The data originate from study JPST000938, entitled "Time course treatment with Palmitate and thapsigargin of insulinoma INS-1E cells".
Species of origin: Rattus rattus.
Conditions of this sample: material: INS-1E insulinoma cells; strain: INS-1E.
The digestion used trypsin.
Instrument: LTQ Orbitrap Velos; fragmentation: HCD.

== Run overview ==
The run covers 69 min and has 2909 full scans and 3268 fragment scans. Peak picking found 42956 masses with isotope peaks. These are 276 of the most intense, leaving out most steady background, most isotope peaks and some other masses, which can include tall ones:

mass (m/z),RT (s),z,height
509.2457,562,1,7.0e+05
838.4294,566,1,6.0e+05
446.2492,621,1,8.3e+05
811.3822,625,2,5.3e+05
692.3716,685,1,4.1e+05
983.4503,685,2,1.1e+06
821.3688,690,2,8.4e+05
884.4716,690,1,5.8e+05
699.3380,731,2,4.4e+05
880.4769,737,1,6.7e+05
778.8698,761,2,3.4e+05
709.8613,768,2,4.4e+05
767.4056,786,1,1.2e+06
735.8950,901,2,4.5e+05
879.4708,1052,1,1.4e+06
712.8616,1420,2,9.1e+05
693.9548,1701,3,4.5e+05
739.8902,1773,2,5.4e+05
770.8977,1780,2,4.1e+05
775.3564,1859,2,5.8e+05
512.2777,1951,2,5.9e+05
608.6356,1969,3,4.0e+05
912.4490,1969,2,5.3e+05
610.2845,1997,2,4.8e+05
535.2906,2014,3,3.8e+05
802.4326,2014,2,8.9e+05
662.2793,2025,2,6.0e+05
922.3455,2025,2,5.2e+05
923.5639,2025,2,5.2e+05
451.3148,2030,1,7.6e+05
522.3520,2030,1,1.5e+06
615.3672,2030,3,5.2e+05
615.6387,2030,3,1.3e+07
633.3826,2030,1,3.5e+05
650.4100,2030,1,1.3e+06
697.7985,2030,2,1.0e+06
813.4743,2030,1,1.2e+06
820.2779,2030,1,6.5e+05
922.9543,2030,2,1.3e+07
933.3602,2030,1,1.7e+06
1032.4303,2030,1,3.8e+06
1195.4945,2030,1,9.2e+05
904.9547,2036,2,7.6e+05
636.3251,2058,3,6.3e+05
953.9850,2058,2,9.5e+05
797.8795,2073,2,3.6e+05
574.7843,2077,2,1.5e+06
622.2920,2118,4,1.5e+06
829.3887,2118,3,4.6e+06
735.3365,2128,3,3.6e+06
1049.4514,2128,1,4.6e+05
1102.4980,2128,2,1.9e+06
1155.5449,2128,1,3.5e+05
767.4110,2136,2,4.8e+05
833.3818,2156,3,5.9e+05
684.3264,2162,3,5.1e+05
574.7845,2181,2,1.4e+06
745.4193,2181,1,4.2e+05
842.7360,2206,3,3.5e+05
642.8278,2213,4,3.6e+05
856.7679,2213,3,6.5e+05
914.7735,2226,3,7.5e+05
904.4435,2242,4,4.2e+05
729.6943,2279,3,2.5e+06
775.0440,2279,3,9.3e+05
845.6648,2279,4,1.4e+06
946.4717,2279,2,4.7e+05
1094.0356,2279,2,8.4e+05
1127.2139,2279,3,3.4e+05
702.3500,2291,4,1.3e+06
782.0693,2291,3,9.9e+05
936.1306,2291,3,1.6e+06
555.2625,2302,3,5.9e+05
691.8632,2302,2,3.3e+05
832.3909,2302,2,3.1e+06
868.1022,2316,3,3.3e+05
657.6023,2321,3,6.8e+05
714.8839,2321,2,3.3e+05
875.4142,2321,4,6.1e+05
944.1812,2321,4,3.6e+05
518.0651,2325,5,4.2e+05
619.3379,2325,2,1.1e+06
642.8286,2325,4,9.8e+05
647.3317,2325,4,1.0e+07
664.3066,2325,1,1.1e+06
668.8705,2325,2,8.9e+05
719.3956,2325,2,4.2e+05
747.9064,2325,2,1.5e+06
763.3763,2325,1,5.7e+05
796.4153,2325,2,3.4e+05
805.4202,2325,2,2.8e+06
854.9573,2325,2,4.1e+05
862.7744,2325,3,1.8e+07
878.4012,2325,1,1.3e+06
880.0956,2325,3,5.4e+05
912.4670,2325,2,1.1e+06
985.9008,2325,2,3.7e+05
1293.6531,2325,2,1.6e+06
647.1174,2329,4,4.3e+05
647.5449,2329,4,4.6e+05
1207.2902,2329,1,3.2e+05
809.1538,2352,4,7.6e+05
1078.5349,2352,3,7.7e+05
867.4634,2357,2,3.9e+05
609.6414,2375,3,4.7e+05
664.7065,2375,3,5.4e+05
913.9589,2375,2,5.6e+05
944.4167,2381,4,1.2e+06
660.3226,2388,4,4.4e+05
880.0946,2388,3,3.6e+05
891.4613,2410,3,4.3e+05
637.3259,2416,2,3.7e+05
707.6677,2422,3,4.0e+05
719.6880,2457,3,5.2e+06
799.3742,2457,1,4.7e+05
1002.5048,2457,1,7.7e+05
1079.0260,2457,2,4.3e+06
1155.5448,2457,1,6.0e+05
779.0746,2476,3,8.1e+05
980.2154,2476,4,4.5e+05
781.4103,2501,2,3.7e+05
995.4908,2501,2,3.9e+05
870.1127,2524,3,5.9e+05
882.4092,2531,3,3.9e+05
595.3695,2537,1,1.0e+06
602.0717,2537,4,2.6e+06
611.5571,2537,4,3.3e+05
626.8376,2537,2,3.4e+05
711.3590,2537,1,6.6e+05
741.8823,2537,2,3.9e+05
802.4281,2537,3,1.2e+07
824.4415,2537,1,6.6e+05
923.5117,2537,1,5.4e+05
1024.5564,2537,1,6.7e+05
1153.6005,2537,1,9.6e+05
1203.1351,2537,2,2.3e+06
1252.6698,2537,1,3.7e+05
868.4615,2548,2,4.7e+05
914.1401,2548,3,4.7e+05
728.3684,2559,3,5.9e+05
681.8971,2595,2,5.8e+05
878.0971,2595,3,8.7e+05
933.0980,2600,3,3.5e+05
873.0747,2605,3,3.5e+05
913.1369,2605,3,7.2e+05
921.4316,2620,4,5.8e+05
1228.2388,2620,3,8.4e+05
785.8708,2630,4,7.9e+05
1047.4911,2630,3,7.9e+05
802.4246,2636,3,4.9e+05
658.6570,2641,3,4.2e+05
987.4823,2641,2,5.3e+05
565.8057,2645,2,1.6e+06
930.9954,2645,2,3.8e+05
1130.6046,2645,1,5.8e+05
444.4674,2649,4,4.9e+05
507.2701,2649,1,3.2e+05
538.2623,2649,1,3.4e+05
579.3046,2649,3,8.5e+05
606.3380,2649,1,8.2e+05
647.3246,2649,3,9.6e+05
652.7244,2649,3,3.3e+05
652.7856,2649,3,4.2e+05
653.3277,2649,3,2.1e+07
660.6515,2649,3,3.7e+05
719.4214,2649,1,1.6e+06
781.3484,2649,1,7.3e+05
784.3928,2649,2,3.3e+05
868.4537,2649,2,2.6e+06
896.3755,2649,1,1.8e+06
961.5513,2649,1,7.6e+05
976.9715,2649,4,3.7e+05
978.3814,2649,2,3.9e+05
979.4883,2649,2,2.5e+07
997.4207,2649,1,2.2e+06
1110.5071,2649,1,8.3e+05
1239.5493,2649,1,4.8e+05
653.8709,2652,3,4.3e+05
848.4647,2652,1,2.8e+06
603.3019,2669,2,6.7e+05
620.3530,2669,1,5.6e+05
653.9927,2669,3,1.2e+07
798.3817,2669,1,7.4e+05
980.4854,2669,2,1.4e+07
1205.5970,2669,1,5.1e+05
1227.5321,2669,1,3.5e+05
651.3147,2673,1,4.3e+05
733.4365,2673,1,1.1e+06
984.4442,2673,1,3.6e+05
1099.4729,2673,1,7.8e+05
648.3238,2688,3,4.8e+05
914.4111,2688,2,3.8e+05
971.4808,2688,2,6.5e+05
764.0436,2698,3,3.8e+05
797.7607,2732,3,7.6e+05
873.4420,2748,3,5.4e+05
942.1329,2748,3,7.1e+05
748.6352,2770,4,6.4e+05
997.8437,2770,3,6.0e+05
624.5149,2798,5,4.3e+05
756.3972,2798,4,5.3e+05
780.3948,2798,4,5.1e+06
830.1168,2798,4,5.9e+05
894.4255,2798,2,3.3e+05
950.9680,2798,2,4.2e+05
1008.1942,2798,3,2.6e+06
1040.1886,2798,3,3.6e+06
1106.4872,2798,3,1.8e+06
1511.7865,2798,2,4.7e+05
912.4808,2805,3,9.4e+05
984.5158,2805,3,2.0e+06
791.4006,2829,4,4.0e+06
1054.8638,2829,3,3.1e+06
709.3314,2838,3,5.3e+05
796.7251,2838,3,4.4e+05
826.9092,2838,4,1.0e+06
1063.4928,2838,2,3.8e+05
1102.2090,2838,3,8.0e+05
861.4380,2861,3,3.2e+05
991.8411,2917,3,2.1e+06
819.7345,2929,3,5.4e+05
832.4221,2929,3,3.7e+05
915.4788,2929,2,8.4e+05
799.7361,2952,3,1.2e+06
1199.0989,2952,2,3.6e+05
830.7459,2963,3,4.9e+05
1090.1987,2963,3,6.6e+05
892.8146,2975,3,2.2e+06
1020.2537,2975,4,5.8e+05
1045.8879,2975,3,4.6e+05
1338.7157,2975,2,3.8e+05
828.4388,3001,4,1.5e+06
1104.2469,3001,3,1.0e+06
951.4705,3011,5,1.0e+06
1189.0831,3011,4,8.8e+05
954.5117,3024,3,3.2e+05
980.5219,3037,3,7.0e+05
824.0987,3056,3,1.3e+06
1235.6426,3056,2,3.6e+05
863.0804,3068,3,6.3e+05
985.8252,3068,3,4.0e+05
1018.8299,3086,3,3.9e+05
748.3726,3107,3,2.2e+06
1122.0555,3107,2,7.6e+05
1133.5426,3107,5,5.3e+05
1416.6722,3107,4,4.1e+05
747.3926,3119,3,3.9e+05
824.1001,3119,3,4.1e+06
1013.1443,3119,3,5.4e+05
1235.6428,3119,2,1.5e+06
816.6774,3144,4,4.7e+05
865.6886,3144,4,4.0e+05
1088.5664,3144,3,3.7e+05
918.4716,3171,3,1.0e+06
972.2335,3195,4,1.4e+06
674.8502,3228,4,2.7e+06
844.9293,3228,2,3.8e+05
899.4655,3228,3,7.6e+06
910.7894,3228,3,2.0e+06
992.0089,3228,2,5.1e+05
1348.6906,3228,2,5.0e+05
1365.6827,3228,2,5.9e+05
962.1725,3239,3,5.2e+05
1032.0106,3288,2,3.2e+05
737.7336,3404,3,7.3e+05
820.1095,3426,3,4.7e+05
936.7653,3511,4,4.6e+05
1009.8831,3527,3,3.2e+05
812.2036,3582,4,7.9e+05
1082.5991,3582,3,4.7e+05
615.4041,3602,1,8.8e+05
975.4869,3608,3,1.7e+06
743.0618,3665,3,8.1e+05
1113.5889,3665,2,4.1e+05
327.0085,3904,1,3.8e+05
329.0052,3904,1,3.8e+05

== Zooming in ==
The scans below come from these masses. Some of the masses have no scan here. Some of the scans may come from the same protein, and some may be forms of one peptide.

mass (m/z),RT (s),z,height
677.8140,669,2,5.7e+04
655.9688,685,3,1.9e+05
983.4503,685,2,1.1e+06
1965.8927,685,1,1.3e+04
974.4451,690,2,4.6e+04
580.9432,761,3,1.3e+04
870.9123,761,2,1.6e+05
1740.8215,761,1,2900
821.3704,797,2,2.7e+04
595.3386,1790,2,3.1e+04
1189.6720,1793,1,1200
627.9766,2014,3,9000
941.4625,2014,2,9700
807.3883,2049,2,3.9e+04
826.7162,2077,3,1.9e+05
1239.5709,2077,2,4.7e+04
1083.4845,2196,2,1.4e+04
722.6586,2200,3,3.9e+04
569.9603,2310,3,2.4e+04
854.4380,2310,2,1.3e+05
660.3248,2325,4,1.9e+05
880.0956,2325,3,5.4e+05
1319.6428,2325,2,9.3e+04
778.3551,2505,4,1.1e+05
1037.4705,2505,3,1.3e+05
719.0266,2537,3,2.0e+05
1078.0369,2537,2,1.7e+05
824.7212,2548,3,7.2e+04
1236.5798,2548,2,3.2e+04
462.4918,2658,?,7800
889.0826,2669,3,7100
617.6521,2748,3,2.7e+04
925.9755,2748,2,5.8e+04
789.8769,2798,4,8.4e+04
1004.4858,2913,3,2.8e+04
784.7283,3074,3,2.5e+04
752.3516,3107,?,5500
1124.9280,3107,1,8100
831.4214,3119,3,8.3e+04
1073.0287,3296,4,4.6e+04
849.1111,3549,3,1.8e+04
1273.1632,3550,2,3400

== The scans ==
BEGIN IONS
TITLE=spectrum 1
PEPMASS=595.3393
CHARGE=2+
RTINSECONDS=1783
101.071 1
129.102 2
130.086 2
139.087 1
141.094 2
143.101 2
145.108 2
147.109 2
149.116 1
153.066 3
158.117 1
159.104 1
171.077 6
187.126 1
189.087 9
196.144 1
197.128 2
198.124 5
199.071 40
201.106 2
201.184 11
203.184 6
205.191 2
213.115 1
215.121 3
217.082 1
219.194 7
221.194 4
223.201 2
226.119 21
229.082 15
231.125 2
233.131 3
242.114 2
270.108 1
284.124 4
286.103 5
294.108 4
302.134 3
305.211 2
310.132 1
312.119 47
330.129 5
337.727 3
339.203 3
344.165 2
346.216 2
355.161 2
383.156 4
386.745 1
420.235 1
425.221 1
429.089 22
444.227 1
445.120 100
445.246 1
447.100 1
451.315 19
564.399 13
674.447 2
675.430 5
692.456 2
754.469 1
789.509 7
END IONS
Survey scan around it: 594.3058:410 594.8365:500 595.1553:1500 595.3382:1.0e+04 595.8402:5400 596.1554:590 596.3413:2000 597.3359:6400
First choice: (ac)-ADTAPQLK(itraq8)
Estimated confidence: secure, 99%
Peak assignments: imm(Q) = 101.071, b2 = 229.082, a3 = 302.134, intact tag = 305.211, b3-H2O = 312.119, b3 = 330.129, int. PQL = 339.203, b4-H2O = 383.156, y4-NH3^2 = 386.745, y1 = 451.315, y2 = 564.399, y3-H2O = 674.447, y3-NH3 = 675.430, y3 = 692.456, y4 = 789.509

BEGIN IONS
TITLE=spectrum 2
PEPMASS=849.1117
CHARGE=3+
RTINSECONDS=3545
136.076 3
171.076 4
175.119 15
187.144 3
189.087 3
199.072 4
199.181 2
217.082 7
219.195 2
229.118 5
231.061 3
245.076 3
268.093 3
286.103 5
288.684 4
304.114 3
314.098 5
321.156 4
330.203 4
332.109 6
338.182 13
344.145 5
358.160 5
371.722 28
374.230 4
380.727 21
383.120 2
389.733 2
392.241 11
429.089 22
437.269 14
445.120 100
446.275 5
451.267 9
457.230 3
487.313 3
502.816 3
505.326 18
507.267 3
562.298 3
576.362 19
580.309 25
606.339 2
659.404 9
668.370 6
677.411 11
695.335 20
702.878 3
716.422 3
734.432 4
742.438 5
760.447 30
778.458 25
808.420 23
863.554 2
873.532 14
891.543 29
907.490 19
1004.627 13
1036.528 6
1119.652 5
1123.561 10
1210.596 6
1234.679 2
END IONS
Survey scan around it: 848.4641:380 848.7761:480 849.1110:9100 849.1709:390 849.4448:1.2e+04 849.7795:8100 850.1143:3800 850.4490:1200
First choice: (itraq8)-SIATTLIDDTSSEVLDELYR
Estimated confidence: secure, 99%
Peak assignments: imm(Y) = 136.076, int. TS-H2O = 171.076, y1 = 175.119, int. TS = 189.087, int. DT-H2O = 199.072, int. DT = 217.082, int. ID = 229.118, int. DD = 231.061, int. DE = 245.076, int. DTS-H2O = 286.103, int. DTS = 304.114, int. DDT-H2O = 314.098, y2-NH3 = 321.156, int. DDT = 332.109, y2 = 338.182, int. IDD = 344.145, int. LDE = 358.160, b1 = 392.241, y3 = 451.267, int. LIDD = 457.230, b2-H2O = 487.313, b2 = 505.326, y4-H2O = 562.298, b3 = 576.362, y4 = 580.309, b4-H2O = 659.404, b4 = 677.411, y5 = 695.335, b5-H2O = 760.447, b5 = 778.458, y6 = 808.420, a6 = 863.554, b6-H2O = 873.532, b6 = 891.543, y7 = 907.490, b7 = 1004.627, y8 = 1036.528, b8 = 1119.652, y9 = 1123.561, y10 = 1210.596, b9 = 1234.679

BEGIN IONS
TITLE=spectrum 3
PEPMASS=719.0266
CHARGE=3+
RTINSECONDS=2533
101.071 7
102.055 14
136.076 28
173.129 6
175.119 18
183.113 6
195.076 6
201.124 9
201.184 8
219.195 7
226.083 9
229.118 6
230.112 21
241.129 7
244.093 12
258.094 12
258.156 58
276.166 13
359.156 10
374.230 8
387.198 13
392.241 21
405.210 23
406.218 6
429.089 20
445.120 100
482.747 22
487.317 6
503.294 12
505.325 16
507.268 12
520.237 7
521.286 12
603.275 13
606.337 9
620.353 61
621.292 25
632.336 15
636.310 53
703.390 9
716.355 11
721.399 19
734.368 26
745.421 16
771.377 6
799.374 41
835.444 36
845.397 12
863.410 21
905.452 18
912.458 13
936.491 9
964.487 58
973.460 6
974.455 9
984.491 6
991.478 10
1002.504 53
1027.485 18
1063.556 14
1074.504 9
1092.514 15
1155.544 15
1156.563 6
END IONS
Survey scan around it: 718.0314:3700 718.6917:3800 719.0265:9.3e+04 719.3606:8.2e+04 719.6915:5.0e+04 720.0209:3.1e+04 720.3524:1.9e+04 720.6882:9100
First choice: (itraq8)-SLDTNEVTQEITDETR
Estimated confidence: secure, 99%
Peak assignments: imm(Q) = 101.071, imm(E) = 102.055, int. VT-CO = 173.129, y1 = 175.119, int. VT-H2O = 183.113, int. VT = 201.124, int. NE-H2O = 226.083, int. LD = 229.118, int. TQ = 230.112, int. NE = 244.093, y2-H2O = 258.156, y2 = 276.166, int. TQE = 359.156, y3-H2O = 387.198, b1 = 392.241, y3 = 405.210, y3 13C = 406.218, b2-H2O = 487.317, b2 = 505.325, y4 = 520.237, y5-H2O = 603.275, b3 = 620.353, b4-H2O = 703.390, y6-H2O = 716.355, b4 = 721.399, y6 = 734.368, b5 = 835.444, y7-H2O = 845.397, y7 = 863.410, a6 = 936.491, b6 = 964.487, y8-H2O = 973.460, y8 = 991.478, b7 = 1063.556, y9-H2O = 1074.504, y9 = 1092.514

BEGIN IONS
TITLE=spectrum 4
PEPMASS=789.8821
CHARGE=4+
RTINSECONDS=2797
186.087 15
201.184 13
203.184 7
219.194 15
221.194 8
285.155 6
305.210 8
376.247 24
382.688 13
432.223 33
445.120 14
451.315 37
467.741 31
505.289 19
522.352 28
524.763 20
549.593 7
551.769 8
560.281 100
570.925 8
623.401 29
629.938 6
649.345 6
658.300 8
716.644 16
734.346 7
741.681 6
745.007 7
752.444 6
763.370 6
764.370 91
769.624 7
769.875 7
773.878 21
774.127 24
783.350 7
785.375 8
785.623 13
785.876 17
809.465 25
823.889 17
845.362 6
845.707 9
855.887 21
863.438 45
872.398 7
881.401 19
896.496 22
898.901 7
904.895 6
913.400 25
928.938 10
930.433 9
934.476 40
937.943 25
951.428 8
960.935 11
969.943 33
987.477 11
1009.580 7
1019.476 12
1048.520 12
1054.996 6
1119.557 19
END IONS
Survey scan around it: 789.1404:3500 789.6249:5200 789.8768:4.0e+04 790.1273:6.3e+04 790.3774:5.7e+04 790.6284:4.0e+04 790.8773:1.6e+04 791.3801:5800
First choice: unidentified

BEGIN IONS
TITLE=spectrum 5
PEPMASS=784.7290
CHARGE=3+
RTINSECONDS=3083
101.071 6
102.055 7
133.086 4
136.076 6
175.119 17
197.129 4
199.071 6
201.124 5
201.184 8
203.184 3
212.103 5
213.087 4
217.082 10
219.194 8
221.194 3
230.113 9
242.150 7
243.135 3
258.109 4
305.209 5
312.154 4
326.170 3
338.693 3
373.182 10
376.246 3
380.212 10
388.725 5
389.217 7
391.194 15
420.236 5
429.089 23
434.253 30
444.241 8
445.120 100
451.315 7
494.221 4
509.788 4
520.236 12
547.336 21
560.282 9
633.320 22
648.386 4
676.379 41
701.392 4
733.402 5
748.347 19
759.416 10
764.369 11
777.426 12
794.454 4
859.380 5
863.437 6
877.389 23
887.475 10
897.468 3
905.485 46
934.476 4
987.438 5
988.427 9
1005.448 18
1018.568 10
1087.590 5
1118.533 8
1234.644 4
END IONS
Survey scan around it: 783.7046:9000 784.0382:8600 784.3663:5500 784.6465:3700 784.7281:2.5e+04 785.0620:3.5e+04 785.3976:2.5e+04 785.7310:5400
First choice: (itraq8)-ELETQISELQEDLESER
Estimated confidence: secure, 99%
Peak assignments: imm(Q) = 101.071, imm(E) = 102.055, y1 = 175.119, int. SE-H2O = 199.071, int. IS = 201.124, int. TQ-H2O = 212.103, int. SE = 217.082, int. TQ = 230.113, int. QI = 242.150, int. LE = 243.135, int. QE = 258.109, intact tag = 305.209, y3-H2O = 373.182, y3 = 391.194, b1 = 434.253, y8-H2O^2 = 494.221, y4 = 520.236, b2 = 547.336, y5 = 633.320, a3 = 648.386, b3 = 676.379, y6 = 748.347, b4-H2O = 759.416, b4 = 777.426, y7-H2O = 859.380, y7 = 877.389, b5-H2O = 887.475, b5 = 905.485, y8-H2O = 987.438, y8-NH3 = 988.427, y8 = 1005.448, b6 = 1018.568, b7-H2O = 1087.590, y9 = 1118.533, b8 = 1234.644

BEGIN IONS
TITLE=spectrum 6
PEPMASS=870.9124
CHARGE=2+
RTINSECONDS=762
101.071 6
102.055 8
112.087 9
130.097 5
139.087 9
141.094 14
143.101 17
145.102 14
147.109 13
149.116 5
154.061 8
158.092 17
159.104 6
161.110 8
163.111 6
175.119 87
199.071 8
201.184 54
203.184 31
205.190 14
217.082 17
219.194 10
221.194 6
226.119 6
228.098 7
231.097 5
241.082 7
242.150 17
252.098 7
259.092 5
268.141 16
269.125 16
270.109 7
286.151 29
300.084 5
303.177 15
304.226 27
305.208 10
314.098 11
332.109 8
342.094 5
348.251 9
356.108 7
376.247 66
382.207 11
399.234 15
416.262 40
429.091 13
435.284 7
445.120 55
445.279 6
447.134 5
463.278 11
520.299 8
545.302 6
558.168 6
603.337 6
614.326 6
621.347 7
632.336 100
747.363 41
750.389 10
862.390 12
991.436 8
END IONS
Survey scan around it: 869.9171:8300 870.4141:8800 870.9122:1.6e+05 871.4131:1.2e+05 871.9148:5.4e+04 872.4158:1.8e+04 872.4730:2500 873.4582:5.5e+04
First choice: (itraq8)-ASGTEEDDSELQR
Estimated confidence: secure, 99%
Peak assignments: imm(Q) = 101.071, imm(E) = 102.055, imm(R-NH3) = 112.087, y1-NH3 = 158.092, y1 = 175.119, int. SE-H2O = 199.071, int. SE = 217.082, int. TE = 231.097, int. EE-H2O = 241.082, int. LQ = 242.150, int. EE = 259.092, y2-NH3 = 286.151, y2 = 303.177, intact tag = 305.208, int. DSE-H2O = 314.098, int. DSE = 332.109, a1 = 348.251, b1 = 376.247, y3-NH3 = 399.234, y3 = 416.262, a2 = 435.284, int. EDDS = 447.134, b2 = 463.278, b3 = 520.299, y4 = 545.302, b4-H2O = 603.337, y5-H2O = 614.326, b4 = 621.347, y5 = 632.336, y6 = 747.363, b5 = 750.389, y7 = 862.390, y8 = 991.436

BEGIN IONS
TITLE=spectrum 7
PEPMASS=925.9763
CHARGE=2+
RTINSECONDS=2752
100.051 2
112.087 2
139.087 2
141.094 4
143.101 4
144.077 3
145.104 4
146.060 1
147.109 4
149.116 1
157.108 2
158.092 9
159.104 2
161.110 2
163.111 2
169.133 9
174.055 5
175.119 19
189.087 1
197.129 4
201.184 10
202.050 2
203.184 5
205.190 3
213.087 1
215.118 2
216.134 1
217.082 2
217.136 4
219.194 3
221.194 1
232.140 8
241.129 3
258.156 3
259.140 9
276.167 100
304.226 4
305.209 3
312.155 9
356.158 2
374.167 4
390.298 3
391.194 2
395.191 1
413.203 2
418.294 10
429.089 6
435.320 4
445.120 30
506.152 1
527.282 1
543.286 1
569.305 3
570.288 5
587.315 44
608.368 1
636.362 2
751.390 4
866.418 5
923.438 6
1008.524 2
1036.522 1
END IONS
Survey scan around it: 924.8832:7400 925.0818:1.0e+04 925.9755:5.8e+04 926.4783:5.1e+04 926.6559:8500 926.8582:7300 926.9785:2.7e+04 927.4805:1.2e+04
First choice: (itraq8)-LW(diox)DDGIIDPVDTR
Estimated confidence: probable, 90%
Peak assignments: imm(R-NH3) = 112.087, y1-H2O = 157.108, y1-NH3 = 158.092, int. PV-CO = 169.133, y1 = 175.119, int. DT-CO = 189.087, int. PV = 197.129, int. DP = 213.087, int. DT = 217.082, y2-H2O = 258.156, y2-NH3 = 259.140, y2 = 276.167, intact tag = 305.209, int. DPV = 312.155, y3-NH3 = 374.167, a1 = 390.298, y3 = 391.194, int. PVDT = 413.203, b1 = 418.294, int. W(diox)DDG = 506.152, y5-H2O = 569.305, y5-NH3 = 570.288, y5 = 587.315, a2 = 608.368, b2 = 636.362, b3 = 751.390, b4 = 866.418, b5 = 923.438, a6 = 1008.524, b6 = 1036.522

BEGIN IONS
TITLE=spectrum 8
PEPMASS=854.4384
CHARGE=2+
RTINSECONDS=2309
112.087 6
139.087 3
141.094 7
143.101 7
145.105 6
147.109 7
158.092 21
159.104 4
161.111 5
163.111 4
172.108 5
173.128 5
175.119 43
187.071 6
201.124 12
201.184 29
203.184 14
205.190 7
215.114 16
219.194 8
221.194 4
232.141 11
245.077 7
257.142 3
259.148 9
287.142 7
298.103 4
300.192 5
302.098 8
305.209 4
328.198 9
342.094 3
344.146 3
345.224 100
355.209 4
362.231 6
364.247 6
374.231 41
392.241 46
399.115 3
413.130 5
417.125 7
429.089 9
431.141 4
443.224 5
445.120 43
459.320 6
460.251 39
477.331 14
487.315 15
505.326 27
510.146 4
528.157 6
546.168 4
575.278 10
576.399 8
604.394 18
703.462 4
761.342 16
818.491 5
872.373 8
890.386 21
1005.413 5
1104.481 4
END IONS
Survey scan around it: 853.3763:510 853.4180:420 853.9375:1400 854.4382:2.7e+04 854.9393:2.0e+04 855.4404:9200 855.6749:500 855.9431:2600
First choice: (itraq8)-SLVVDEGEDDLGR
Estimated confidence: secure, 99%
Peak assignments: imm(R-NH3) = 112.087, y1-NH3 = 158.092, y1 = 175.119, int. EG = 187.071, y2-NH3 = 215.114, y2 = 232.141, int. DE = 245.077, int. DEG = 302.098, intact tag = 305.209, y3-NH3 = 328.198, int. VDE = 344.146, y3 = 345.224, a1 = 364.247, b1 = 392.241, int. GEDD = 417.125, int. DEGE = 431.141, y4-NH3 = 443.224, y4 = 460.251, a2 = 477.331, b2-H2O = 487.315, b2 = 505.326, y5 = 575.278, a3 = 576.399, b3 = 604.394, b4 = 703.462, y7 = 761.342, b5 = 818.491, y8-H2O = 872.373, y8 = 890.386, y9 = 1005.413, y10 = 1104.481

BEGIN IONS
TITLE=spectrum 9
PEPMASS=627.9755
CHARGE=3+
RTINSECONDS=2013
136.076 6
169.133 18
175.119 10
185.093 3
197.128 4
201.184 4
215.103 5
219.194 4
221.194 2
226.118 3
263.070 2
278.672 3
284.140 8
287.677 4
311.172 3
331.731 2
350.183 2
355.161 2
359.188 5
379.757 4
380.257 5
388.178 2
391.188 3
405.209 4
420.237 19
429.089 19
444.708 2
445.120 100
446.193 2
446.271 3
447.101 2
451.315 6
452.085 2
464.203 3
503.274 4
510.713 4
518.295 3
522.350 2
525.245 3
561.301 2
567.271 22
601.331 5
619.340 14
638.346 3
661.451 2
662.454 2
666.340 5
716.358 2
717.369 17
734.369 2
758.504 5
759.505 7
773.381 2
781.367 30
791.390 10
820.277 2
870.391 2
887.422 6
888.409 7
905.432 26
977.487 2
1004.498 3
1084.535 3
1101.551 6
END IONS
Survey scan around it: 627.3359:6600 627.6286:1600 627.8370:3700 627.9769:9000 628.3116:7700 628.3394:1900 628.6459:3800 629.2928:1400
First choice: (itraq8)-DM(ox)VDPVNGDTLTER
Estimated confidence: secure, 99%
Peak assignments: int. PV-CO = 169.133, y1 = 175.119, int. PV = 197.128, int. VD = 215.103, int. PVN = 311.172, y3-NH3 = 388.178, y3 = 405.209, b1 = 420.237, y8-NH3^2 = 444.708, b2-CH4SO = 503.274, y4 = 518.295, b2 = 567.271, y5-H2O = 601.331, y5 = 619.340, a3 = 638.346, b3 = 666.340, y6-H2O = 716.358, b4-CH4SO = 717.369, y6 = 734.369, y7-H2O = 773.381, b4 = 781.367, y7 = 791.390, y8-H2O = 887.422, y8-NH3 = 888.409, y8 = 905.432, b6 = 977.487, y9 = 1004.498, y10-NH3 = 1084.535, y10 = 1101.551

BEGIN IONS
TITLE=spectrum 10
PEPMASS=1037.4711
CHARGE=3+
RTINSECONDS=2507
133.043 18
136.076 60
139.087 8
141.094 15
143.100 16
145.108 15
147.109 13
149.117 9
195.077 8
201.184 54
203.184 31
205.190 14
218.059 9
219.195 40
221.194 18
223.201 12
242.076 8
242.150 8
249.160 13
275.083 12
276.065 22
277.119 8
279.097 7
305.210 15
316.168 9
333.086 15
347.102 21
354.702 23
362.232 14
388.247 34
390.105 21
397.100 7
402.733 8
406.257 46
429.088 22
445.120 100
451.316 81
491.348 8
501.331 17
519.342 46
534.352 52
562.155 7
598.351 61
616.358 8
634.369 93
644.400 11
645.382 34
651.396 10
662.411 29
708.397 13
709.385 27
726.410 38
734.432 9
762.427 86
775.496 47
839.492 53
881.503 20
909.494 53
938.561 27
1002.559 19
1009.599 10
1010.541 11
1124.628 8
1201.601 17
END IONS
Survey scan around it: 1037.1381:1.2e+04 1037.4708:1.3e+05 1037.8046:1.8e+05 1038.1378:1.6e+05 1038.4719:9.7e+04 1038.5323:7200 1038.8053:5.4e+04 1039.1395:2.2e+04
First choice: (itraq8)-TIDQFEYDGC(cam)DNC(cam)DAYLQM(ox)K(itraq8)
Estimated confidence: secure, 99%
Peak assignments: imm(C(cam)) = 133.043, imm(Y) = 136.076, int. GC(cam) = 218.059, int. LQ = 242.150, int. NC(cam) = 275.083, int. C(cam)D = 276.065, int. FE = 277.119, int. YD = 279.097, intact tag = 305.210, int. DGC(cam) = 333.086, int. C(cam)DA = 347.102, int. C(cam)DN = 390.105, b1 = 406.257, y1 = 451.316, a2 = 491.348, b2-H2O = 501.331, b2 = 519.342, y2-CH4SO = 534.352, y2 = 598.351, b3-H2O = 616.358, b3 = 634.369, y3-CH4SO = 662.411, y3-H2O = 708.397, y3-NH3 = 709.385, y3 = 726.410, a4 = 734.432, b4 = 762.427, y4-CH4SO = 775.496, y4 = 839.492, a5 = 881.503, b5 = 909.494, y5-CH4SO = 938.561, y5 = 1002.559, y6-CH4SO = 1009.599, y7-CH4SO = 1124.628, b7 = 1201.601

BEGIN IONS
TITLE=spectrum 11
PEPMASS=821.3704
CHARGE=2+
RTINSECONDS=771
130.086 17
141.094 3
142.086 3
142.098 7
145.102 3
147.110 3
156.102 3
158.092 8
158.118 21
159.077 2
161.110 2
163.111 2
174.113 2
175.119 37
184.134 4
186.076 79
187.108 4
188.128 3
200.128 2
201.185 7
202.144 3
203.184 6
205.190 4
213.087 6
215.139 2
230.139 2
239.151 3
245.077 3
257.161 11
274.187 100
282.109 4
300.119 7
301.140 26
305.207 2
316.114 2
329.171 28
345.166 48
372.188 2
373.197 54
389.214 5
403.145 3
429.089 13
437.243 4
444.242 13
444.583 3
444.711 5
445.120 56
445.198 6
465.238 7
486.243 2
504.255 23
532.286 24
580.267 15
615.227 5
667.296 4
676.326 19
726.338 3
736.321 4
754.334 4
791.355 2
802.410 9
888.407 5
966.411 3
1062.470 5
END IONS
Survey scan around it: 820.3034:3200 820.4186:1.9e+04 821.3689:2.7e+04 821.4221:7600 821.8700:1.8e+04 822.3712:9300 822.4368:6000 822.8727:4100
First choice: (itraq8)-C(cam)DSSPDSAEDVR
Estimated confidence: secure, 99%
Peak assignments: y1-NH3 = 158.092, y1 = 175.119, y2-NH3 = 257.161, y2 = 274.187, int. SPD-H2O = 282.109, int. SPD = 300.119, int. AED = 316.114, y3-NH3 = 372.188, y3 = 389.214, int. DSAE = 403.145, y8^2 = 444.711, b2 = 580.267, int. PDSAED = 615.227, b3 = 667.296, y6 = 676.326, a4 = 726.338, b4-H2O = 736.321, b4 = 754.334, y7 = 791.355, y8 = 888.407, b6 = 966.411, y10 = 1062.470

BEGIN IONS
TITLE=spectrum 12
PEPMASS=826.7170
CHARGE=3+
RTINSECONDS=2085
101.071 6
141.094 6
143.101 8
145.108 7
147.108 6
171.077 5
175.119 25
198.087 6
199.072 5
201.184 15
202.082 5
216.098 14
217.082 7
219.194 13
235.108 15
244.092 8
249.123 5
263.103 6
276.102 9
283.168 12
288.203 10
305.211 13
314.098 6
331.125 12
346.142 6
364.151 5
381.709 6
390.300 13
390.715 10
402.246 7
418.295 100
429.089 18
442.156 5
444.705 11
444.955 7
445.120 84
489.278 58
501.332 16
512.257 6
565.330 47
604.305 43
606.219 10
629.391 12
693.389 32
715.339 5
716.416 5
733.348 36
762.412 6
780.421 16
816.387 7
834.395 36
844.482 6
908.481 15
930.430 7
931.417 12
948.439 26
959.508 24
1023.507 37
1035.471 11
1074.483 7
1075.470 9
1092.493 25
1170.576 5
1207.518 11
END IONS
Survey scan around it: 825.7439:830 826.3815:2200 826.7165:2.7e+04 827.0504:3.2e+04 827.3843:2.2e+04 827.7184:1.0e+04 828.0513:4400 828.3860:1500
First choice: (itraq8)-IM(ox)QSQDFTDGSNTEDSNLR
Estimated confidence: secure, 99%
Peak assignments: imm(Q) = 101.071, y1 = 175.119, int. QS-H2O = 198.087, int. TD-H2O = 199.072, int. SN = 202.082, int. QS = 216.098, int. TD = 217.082, int. DF-CO = 235.108, int. QD = 244.092, int. FT = 249.123, int. DF = 263.103, int. M(ox)Q = 276.102, y2 = 288.203, intact tag = 305.211, int. SQD = 331.125, int. DFT-H2O = 346.142, int. DFT = 364.151, a1 = 390.300, y3 = 402.246, b1 = 418.295, y4 = 489.278, b2-CH4SO = 501.332, b2 = 565.330, y5 = 604.305, b3-CH4SO = 629.391, b3 = 693.389, y6-H2O = 715.339, b4-CH4SO = 716.416, y6 = 733.348, b4-H2O = 762.412, b4 = 780.421, y7-H2O = 816.387, y7 = 834.395, b5-CH4SO = 844.482, b5 = 908.481, y8-H2O = 930.430, y8-NH3 = 931.417, y8 = 948.439, b6-CH4SO = 959.508, b6 = 1023.507, y9 = 1035.471, y10-H2O = 1074.483, y10-NH3 = 1075.470, y10 = 1092.493, b7 = 1170.576, y11 = 1207.518

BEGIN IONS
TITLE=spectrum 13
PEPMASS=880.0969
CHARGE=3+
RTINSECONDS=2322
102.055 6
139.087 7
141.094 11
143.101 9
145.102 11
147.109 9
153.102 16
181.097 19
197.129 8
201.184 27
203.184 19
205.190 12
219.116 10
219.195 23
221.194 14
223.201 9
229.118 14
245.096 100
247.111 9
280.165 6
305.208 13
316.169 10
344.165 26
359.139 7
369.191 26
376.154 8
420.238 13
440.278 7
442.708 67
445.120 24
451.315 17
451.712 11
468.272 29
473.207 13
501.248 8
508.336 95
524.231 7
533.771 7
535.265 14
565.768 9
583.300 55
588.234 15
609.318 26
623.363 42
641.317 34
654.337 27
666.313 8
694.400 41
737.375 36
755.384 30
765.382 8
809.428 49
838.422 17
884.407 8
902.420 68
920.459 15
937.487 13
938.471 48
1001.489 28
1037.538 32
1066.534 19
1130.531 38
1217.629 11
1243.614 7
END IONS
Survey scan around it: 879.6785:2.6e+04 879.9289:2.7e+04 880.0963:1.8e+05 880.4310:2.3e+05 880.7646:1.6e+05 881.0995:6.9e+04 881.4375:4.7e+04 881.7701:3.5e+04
First choice: (itraq8)-YDATM(ox)VEINPM(ox)VEDADGK(itraq8)
Estimated confidence: secure, 99%
Peak assignments: imm(E) = 102.055, int. M(ox)V-CO = 219.116, int. VE = 229.118, int. PM(ox) = 245.096, int. M(ox)V = 247.111, intact tag = 305.208, int. PM(ox)V = 344.165, int. NPM(ox) = 359.139, int. M(ox)VE = 376.154, a1 = 440.278, y1 = 451.315, b1 = 468.272, int. PM(ox)VE = 473.207, y2 = 508.336, b2 = 583.300, int. PM(ox)VED = 588.234, y9-CH4SO^2 = 609.318, y3 = 623.363, y9^2 = 641.317, b3 = 654.337, y4 = 694.400, b4-H2O = 737.375, b4 = 755.384, y5 = 809.428, b5-CH4SO = 838.422, b5-H2O = 884.407, b5 = 902.420, y6-H2O = 920.459, b6-CH4SO = 937.487, y6 = 938.471, b6 = 1001.489, y7 = 1037.538, b7-CH4SO = 1066.534, b7 = 1130.531, y9-CH4SO = 1217.629, b8 = 1243.614

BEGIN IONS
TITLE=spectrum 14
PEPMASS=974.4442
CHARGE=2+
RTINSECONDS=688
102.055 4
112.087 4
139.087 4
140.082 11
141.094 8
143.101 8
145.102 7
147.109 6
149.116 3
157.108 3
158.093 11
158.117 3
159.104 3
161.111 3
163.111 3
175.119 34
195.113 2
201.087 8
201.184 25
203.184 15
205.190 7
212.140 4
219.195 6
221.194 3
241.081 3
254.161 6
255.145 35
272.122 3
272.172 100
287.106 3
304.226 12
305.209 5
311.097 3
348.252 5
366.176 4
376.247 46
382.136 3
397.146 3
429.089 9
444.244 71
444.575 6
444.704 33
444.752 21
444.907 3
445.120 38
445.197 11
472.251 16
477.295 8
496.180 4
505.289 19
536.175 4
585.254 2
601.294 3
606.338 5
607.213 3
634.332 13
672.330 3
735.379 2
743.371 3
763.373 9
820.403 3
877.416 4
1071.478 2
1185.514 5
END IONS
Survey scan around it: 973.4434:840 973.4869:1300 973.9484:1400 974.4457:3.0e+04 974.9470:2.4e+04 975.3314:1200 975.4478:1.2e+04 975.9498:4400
First choice: (itraq8)-AEEEGGSD(-h2o)GSAAEAEPR
Estimated confidence: outside chance, 35%
Alternatives: (itraq8)-AEEEGGS(-h2o)DGSAAEAEPR (outside chance, 25%); (itraq8)-AEEEGGSDGS(-h2o)AAEAEPR (outside chance, 25%)
Peak assignments under the best match: imm(E) = 102.055, imm(R-NH3) = 112.087, y1-H2O = 157.108, y1-NH3 = 158.093, y1 = 175.119, int. AE = 201.087, y2-H2O = 254.161, y2-NH3 = 255.145, int. AAE = 272.122, y2 = 272.172, intact tag = 305.209, a1 = 348.252, b1 = 376.247, y4 = 472.251, a2 = 477.295, b2 = 505.289, y5 = 601.294, a3 = 606.338, b3 = 634.332, y6 = 672.330, a4 = 735.379, y7 = 743.371, b4 = 763.373, b5 = 820.403, b6 = 877.416, y11 = 1071.478, y13 = 1185.514

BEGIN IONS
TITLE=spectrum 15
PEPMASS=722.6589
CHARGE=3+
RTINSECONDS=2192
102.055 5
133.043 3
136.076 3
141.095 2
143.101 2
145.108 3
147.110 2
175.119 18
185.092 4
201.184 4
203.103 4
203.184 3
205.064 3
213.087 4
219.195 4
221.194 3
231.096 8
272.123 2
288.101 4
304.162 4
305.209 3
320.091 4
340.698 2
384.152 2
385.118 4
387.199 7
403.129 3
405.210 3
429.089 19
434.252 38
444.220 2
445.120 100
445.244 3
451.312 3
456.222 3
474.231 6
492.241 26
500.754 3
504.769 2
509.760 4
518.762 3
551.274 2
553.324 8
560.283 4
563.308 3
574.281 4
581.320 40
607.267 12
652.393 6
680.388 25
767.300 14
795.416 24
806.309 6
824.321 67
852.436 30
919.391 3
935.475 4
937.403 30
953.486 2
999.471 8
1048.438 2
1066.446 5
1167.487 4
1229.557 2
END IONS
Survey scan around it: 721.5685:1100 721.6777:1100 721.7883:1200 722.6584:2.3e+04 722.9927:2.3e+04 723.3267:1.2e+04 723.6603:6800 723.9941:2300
First choice: (itraq8)-EFVDGM(ox)TELGC(cam)DSTER
Estimated confidence: secure, 99%
Peak assignments: imm(E) = 102.055, imm(C(cam)) = 133.043, y1 = 175.119, int. TE-CO = 203.103, int. GM(ox) = 205.064, int. TE-H2O = 213.087, int. TE = 231.096, int. VDG = 272.123, y2 = 304.162, intact tag = 305.209, int. DGM(ox) = 320.091, y6^2 = 384.152, y3-H2O = 387.199, y3 = 405.210, b1 = 434.252, y4-H2O = 474.231, y4 = 492.241, a2 = 553.324, b2-H2O = 563.308, b2 = 581.320, y5 = 607.267, a3 = 652.393, b3 = 680.388, y6 = 767.300, b4 = 795.416, y7-H2O = 806.309, y7 = 824.321, b5 = 852.436, y8-H2O = 919.391, b6-CH4SO = 935.475, y8 = 937.403, b6 = 999.471, y9-H2O = 1048.438, y9 = 1066.446, y10 = 1167.487, b8 = 1229.557

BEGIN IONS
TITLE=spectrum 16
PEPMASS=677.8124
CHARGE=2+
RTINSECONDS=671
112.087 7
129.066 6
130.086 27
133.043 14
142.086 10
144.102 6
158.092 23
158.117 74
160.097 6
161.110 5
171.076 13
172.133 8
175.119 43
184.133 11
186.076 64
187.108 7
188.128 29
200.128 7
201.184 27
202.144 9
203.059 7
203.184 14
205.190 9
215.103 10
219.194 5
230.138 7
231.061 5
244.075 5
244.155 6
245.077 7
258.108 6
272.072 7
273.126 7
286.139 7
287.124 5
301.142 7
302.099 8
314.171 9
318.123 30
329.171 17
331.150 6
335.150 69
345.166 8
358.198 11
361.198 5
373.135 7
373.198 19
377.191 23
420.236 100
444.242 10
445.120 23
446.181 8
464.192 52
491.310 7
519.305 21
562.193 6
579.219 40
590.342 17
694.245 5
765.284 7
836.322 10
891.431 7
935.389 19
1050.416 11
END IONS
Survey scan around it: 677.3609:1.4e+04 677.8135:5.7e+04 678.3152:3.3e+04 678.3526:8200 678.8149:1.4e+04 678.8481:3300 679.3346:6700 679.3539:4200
First choice: (itraq8)-DVAADDEC(cam)R
Estimated confidence: secure, 99%
Peak assignments: imm(R-NH3) = 112.087, imm(C(cam)) = 133.043, y1-NH3 = 158.092, y1 = 175.119, int. DD = 231.061, int. DE = 245.077, int. AAD = 258.108, int. ADD = 302.099, y2-NH3 = 318.123, y2 = 335.150, int. AADD = 373.135, b1 = 420.236, y3-H2O = 446.181, y3 = 464.192, a2 = 491.310, b2 = 519.305, y4-NH3 = 562.193, y4 = 579.219, b3 = 590.342, y5 = 694.245, y6 = 765.284, y7 = 836.322, b6 = 891.431, y8 = 935.389

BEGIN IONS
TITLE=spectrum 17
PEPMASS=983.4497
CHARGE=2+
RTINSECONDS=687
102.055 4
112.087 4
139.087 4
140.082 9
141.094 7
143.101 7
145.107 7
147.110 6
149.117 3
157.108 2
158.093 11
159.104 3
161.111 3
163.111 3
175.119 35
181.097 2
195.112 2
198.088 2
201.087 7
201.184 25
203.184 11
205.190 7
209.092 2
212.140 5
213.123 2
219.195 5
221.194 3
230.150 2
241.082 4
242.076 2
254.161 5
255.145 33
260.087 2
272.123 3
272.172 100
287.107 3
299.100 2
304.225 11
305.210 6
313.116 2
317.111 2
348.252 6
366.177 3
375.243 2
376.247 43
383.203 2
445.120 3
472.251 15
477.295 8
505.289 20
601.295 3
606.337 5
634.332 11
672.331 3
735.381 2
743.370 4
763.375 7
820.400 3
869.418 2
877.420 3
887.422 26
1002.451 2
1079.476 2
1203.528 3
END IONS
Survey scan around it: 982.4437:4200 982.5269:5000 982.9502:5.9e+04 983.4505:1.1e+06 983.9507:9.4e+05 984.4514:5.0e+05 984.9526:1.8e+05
First choice: (itraq8)-AEEEGGSDGSAAEAEPR
Estimated confidence: secure, 99%
Peak assignments: imm(E) = 102.055, imm(R-NH3) = 112.087, y1-H2O = 157.108, y1-NH3 = 158.093, y1 = 175.119, int. AE = 201.087, int. GSD-H2O = 242.076, y2-H2O = 254.161, y2-NH3 = 255.145, int. GSD = 260.087, int. AAE = 272.123, y2 = 272.172, intact tag = 305.210, int. GGSD = 317.111, a1 = 348.252, b1 = 376.247, y3-H2O = 383.203, y4 = 472.251, a2 = 477.295, b2 = 505.289, y5 = 601.295, a3 = 606.337, b3 = 634.332, y6 = 672.331, a4 = 735.381, y7 = 743.370, b4 = 763.375, b5 = 820.400, y9-H2O = 869.418, b6 = 877.420, y9 = 887.422, y10 = 1002.451, b8 = 1079.476, y13 = 1203.528

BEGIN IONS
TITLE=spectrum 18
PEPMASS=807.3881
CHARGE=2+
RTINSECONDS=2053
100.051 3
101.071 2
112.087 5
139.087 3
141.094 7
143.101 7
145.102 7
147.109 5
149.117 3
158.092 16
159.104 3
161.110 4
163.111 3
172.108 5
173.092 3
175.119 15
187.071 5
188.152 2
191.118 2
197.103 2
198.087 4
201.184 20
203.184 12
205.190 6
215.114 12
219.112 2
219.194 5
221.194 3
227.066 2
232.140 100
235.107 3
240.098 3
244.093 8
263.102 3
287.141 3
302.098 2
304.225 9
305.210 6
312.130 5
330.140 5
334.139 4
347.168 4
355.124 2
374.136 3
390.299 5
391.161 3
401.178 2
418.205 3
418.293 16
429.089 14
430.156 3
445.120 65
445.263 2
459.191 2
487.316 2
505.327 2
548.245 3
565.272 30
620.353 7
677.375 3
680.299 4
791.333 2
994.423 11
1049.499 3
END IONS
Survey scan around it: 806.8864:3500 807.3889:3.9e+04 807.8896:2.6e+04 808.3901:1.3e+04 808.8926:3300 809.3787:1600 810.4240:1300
First choice: (itraq8)-LSDGEQDFADGR
Estimated confidence: secure, 99%
Peak assignments: imm(Q) = 101.071, imm(R-NH3) = 112.087, y1-NH3 = 158.092, y1 = 175.119, int. GE = 187.071, int. FA-CO = 191.118, y2-NH3 = 215.114, int. FA = 219.112, y2 = 232.140, int. DF-CO = 235.107, int. QD = 244.093, int. DF = 263.102, int. DGE = 302.098, intact tag = 305.210, y3-NH3 = 330.140, int. DFA = 334.139, y3 = 347.168, a1 = 390.299, int. QDF = 391.161, y4-NH3 = 401.178, y4 = 418.205, b1 = 418.293, int. DGEQ = 430.156, b2-H2O = 487.316, b2 = 505.327, y5-NH3 = 548.245, y5 = 565.272, b3 = 620.353, b4 = 677.375, y6 = 680.299, y7-NH3 = 791.333, y9 = 994.423, b7 = 1049.499

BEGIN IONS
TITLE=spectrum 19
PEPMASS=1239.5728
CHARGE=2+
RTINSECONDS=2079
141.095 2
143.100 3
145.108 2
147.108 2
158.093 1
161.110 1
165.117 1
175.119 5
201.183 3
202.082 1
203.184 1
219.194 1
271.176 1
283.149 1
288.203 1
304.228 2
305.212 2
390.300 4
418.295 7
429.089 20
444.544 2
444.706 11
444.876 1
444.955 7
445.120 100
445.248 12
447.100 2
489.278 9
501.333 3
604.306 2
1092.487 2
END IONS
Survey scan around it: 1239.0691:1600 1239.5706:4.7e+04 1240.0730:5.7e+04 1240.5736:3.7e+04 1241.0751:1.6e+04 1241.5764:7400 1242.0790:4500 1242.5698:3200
The same neutral mass as scan 12, in a different charge state and at about the same time. The peaks in common include scan 12's b1, y1, y2, y4, y5 and y10.
First choice: (itraq8)-IM(ox)QSQDFTDGSNTEDSNLR
Estimated confidence: probable, 90%
Peak assignments: y1-NH3 = 158.093, y1 = 175.119, y2-NH3 = 271.176, y2 = 288.203, intact tag = 305.212, a1 = 390.300, b1 = 418.295, y4 = 489.278, b2-CH4SO = 501.333, y5 = 604.306, y10 = 1092.487

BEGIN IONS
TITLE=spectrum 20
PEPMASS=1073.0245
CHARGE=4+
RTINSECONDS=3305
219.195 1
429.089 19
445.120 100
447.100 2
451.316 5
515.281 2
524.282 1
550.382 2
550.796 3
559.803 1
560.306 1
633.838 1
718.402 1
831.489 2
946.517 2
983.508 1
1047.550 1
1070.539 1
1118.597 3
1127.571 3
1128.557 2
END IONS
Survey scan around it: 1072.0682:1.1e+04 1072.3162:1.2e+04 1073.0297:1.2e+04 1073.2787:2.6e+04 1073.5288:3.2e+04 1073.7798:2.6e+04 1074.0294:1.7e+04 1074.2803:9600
First choice: (itraq8)-GLNELDTAFM(ox)YC(cam)DGQSESILGSLGLGLGSGDC(cam)TVK(itraq8)
Estimated confidence: probable, 90%
Peak assignments: y1 = 451.316, y2 = 550.382, b4 = 718.402, b5 = 831.489, b6 = 946.517, y6 = 983.508, b7 = 1047.550, y7 = 1070.539, b8 = 1118.597, y8 = 1127.571, y8 13C = 1128.557

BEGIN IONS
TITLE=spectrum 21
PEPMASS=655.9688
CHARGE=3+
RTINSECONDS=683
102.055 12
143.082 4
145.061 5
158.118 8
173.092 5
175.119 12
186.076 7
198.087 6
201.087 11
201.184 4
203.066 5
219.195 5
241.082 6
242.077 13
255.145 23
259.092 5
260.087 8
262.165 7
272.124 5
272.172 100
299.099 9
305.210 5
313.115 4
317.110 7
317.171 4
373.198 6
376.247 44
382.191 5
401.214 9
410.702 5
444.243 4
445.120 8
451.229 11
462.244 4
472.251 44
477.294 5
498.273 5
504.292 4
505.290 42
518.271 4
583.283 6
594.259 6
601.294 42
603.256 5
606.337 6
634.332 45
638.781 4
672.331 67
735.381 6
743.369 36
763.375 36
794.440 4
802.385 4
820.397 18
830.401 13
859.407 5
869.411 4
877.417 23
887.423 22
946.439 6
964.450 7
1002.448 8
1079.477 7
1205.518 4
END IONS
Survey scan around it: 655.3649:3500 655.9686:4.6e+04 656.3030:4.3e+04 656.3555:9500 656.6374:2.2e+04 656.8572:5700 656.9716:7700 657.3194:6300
Same neutral mass as scan 17, in a different charge state and at about the same time. The peaks in common include that scan's y1, y2, y4, y5, y6, y7, y9 and y10.
First choice: (itraq8)-AEEEGGSDGSAAEAEPR
Estimated confidence: secure, 99%
Peak assignments: imm(E) = 102.055, int. AA = 143.082, int. GS = 145.061, int. AE-CO = 173.092, y1 = 175.119, int. AE = 201.087, int. SD = 203.066, int. EE-H2O = 241.082, int. GSD-H2O = 242.077, y2-NH3 = 255.145, int. EE = 259.092, int. GSD = 260.087, int. AAE = 272.124, y2 = 272.172, intact tag = 305.210, int. GGSD = 317.110, b1 = 376.247, y3 = 401.214, y4 = 472.251, a2 = 477.294, b2 = 505.290, y5-H2O = 583.283, y5 = 601.294, a3 = 606.337, b3 = 634.332, y6 = 672.331, a4 = 735.381, y7 = 743.369, b4 = 763.375, b5-H2O = 802.385, b5 = 820.397, y8 = 830.401, b6-H2O = 859.407, y9-H2O = 869.411, b6 = 877.417, y9 = 887.423, b7-H2O = 946.439, b7 = 964.450, y10 = 1002.448, b8 = 1079.477, b10-H2O = 1205.518

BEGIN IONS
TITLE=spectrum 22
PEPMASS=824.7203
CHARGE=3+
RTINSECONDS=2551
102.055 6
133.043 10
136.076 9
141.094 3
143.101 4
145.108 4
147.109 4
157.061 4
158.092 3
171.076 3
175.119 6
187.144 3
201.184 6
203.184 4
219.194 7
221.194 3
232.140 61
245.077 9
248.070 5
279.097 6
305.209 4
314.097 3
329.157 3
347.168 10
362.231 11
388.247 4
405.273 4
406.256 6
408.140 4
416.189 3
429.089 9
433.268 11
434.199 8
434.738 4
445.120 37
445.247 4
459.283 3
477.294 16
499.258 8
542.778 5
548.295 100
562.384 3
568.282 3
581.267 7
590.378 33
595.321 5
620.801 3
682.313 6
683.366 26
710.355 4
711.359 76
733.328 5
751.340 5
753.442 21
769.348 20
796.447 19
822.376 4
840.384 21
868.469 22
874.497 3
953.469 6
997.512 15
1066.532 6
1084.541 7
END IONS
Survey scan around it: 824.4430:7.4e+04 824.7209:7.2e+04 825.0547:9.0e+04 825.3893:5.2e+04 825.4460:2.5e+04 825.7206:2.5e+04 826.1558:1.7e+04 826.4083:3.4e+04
First choice: (itraq8)-TALYDESC(cam)SSTLASTFSN(deam)GR
Estimated confidence: secure, 99%
Peak assignments: imm(E) = 102.055, imm(C(cam)) = 133.043, imm(Y) = 136.076, y1-NH3 = 158.092, y1 = 175.119, y2 = 232.140, int. DE = 245.077, int. SC(cam) = 248.070, int. YD = 279.097, intact tag = 305.209, y3-H2O = 329.157, y3 = 347.168, b1 = 406.256, int. YDE = 408.140, y4-H2O = 416.189, y4 = 434.199, b2-H2O = 459.283, b2 = 477.294, a3 = 562.384, y5 = 581.267, b3 = 590.378, y6 = 682.313, y7-H2O = 751.340, b4 = 753.442, y7 = 769.348, y8-H2O = 822.376, y8 = 840.384, b5 = 868.469, y9 = 953.469, b6 = 997.512, b7-H2O = 1066.532, b7 = 1084.541

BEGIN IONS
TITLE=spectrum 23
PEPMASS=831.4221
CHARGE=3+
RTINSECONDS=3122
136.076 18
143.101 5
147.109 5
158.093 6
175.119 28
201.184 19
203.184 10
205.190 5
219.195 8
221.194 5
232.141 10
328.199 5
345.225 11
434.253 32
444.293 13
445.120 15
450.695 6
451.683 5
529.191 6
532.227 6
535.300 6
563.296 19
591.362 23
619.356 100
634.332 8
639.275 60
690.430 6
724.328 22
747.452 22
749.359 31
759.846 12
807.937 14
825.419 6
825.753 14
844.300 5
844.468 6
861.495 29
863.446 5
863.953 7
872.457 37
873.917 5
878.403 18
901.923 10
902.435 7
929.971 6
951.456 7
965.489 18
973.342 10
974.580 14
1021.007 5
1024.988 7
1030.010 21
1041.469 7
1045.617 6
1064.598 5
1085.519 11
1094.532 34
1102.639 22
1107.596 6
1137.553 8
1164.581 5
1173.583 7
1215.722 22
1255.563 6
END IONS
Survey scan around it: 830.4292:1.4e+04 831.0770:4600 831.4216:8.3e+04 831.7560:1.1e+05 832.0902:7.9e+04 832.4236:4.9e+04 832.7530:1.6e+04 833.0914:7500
First choice: unassigned

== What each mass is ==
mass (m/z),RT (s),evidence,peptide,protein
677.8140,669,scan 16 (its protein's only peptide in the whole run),(itraq8)-DVAADDEC(cam)R,Zc3h7a (rests on one peptide)
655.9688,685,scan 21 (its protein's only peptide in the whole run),(itraq8)-AEEEGGSDGSAAEAEPR,Eif3b (rests on one peptide)
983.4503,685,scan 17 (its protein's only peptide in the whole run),(itraq8)-AEEEGGSDGSAAEAEPR,Eif3b (rests on one peptide)
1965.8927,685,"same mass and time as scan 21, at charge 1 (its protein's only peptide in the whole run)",(itraq8)-AEEEGGSDGSAAEAEPR,Eif3b (rests on one peptide)
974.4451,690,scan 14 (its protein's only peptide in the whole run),(itraq8)-AEEEGGSD(-h2o)GSAAEAEPR (site uncertain),Eif3b (rests on one peptide)
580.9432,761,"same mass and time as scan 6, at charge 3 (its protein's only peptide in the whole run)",(itraq8)-ASGTEEDDSELQR,Ncbp3 (rests on one peptide)
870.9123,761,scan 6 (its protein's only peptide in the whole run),(itraq8)-ASGTEEDDSELQR,Ncbp3 (rests on one peptide)
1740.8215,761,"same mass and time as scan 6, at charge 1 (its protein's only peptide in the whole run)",(itraq8)-ASGTEEDDSELQR,Ncbp3 (rests on one peptide)
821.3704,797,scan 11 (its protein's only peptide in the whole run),(itraq8)-C(cam)DSSPDSAEDVR,"AHSG of Bos taurus, a contaminant (rests on one peptide)"
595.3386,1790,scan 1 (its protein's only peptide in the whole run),(ac)-ADTAPQLK(itraq8),Dcps (rests on one peptide)
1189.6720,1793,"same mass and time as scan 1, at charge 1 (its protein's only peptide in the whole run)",(ac)-ADTAPQLK(itraq8),Dcps (rests on one peptide)
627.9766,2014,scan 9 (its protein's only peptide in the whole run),(itraq8)-DM(ox)VDPVNGDTLTER,Nosip (rests on one peptide)
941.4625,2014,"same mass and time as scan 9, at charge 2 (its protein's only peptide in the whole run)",(itraq8)-DM(ox)VDPVNGDTLTER,Nosip (rests on one peptide)
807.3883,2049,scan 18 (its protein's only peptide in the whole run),(itraq8)-LSDGEQDFADGR,Bclaf3 (rests on one peptide)
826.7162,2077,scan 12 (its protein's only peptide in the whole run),(itraq8)-IM(ox)QSQDFTDGSNTEDSNLR,Eeig1 (rests on one peptide)
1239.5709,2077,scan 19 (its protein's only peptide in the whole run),(itraq8)-IM(ox)QSQDFTDGSNTEDSNLR,Eeig1 (rests on one peptide)
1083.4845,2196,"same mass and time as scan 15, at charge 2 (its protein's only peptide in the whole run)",(itraq8)-EFVDGM(ox)TELGC(cam)DSTER,Dcun1d2 (rests on one peptide)
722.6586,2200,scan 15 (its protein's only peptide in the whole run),(itraq8)-EFVDGM(ox)TELGC(cam)DSTER,Dcun1d2 (rests on one peptide)
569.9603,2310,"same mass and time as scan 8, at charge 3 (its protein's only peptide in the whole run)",(itraq8)-SLVVDEGEDDLGR,Ccs (rests on one peptide)
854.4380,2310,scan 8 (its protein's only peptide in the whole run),(itraq8)-SLVVDEGEDDLGR,Ccs (rests on one peptide)
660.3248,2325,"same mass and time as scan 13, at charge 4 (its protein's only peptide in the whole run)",(itraq8)-YDATM(ox)VEINPM(ox)VEDADGK(itraq8),Sucla2 (rests on one peptide)
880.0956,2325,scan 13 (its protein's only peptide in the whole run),(itraq8)-YDATM(ox)VEINPM(ox)VEDADGK(itraq8),Sucla2 (rests on one peptide)
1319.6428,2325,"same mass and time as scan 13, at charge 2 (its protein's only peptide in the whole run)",(itraq8)-YDATM(ox)VEINPM(ox)VEDADGK(itraq8),Sucla2 (rests on one peptide)
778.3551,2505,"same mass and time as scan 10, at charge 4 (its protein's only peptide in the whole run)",(itraq8)-TIDQFEYDGC(cam)DNC(cam)DAYLQM(ox)K(itraq8),Supt4h1 (rests on one peptide)
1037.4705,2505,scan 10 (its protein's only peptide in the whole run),(itraq8)-TIDQFEYDGC(cam)DNC(cam)DAYLQM(ox)K(itraq8),Supt4h1 (rests on one peptide)
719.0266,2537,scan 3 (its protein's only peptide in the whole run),(itraq8)-SLDTNEVTQEITDETR,Map4k2 (rests on one peptide)
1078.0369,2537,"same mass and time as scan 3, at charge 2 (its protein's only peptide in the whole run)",(itraq8)-SLDTNEVTQEITDETR,Map4k2 (rests on one peptide)
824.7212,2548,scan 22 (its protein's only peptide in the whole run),(itraq8)-TALYDESC(cam)SSTLASTFSN(deam)GR,Pcsk2 (rests on one peptide)
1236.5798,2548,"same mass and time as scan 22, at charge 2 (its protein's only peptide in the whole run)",(itraq8)-TALYDESC(cam)SSTLASTFSN(deam)GR,Pcsk2 (rests on one peptide)
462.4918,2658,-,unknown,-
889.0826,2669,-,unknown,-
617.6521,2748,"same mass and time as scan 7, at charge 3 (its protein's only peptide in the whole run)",(itraq8)-LW(diox)DDGIIDPVDTR,Mccc2 (rests on one peptide)
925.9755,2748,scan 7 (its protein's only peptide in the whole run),(itraq8)-LW(diox)DDGIIDPVDTR,Mccc2 (rests on one peptide)
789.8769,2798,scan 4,unknown,-
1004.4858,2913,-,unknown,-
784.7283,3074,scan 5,(itraq8)-ELETQISELQEDLESER,Myh9
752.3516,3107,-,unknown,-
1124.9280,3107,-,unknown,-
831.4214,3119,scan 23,unknown,-
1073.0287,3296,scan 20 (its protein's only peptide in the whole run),(itraq8)-GLNELDTAFM(ox)YC(cam)DGQSESILGSLGLGLGSGDC(cam)TVK(itraq8),Akr7a2 (rests on one peptide)
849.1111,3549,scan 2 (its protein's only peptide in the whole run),(itraq8)-SIATTLIDDTSSEVLDELYR,Tnfaip8 (rests on one peptide)
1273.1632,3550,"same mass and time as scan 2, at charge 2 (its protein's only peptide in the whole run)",(itraq8)-SIATTLIDDTSSEVLDELYR,Tnfaip8 (rests on one peptide)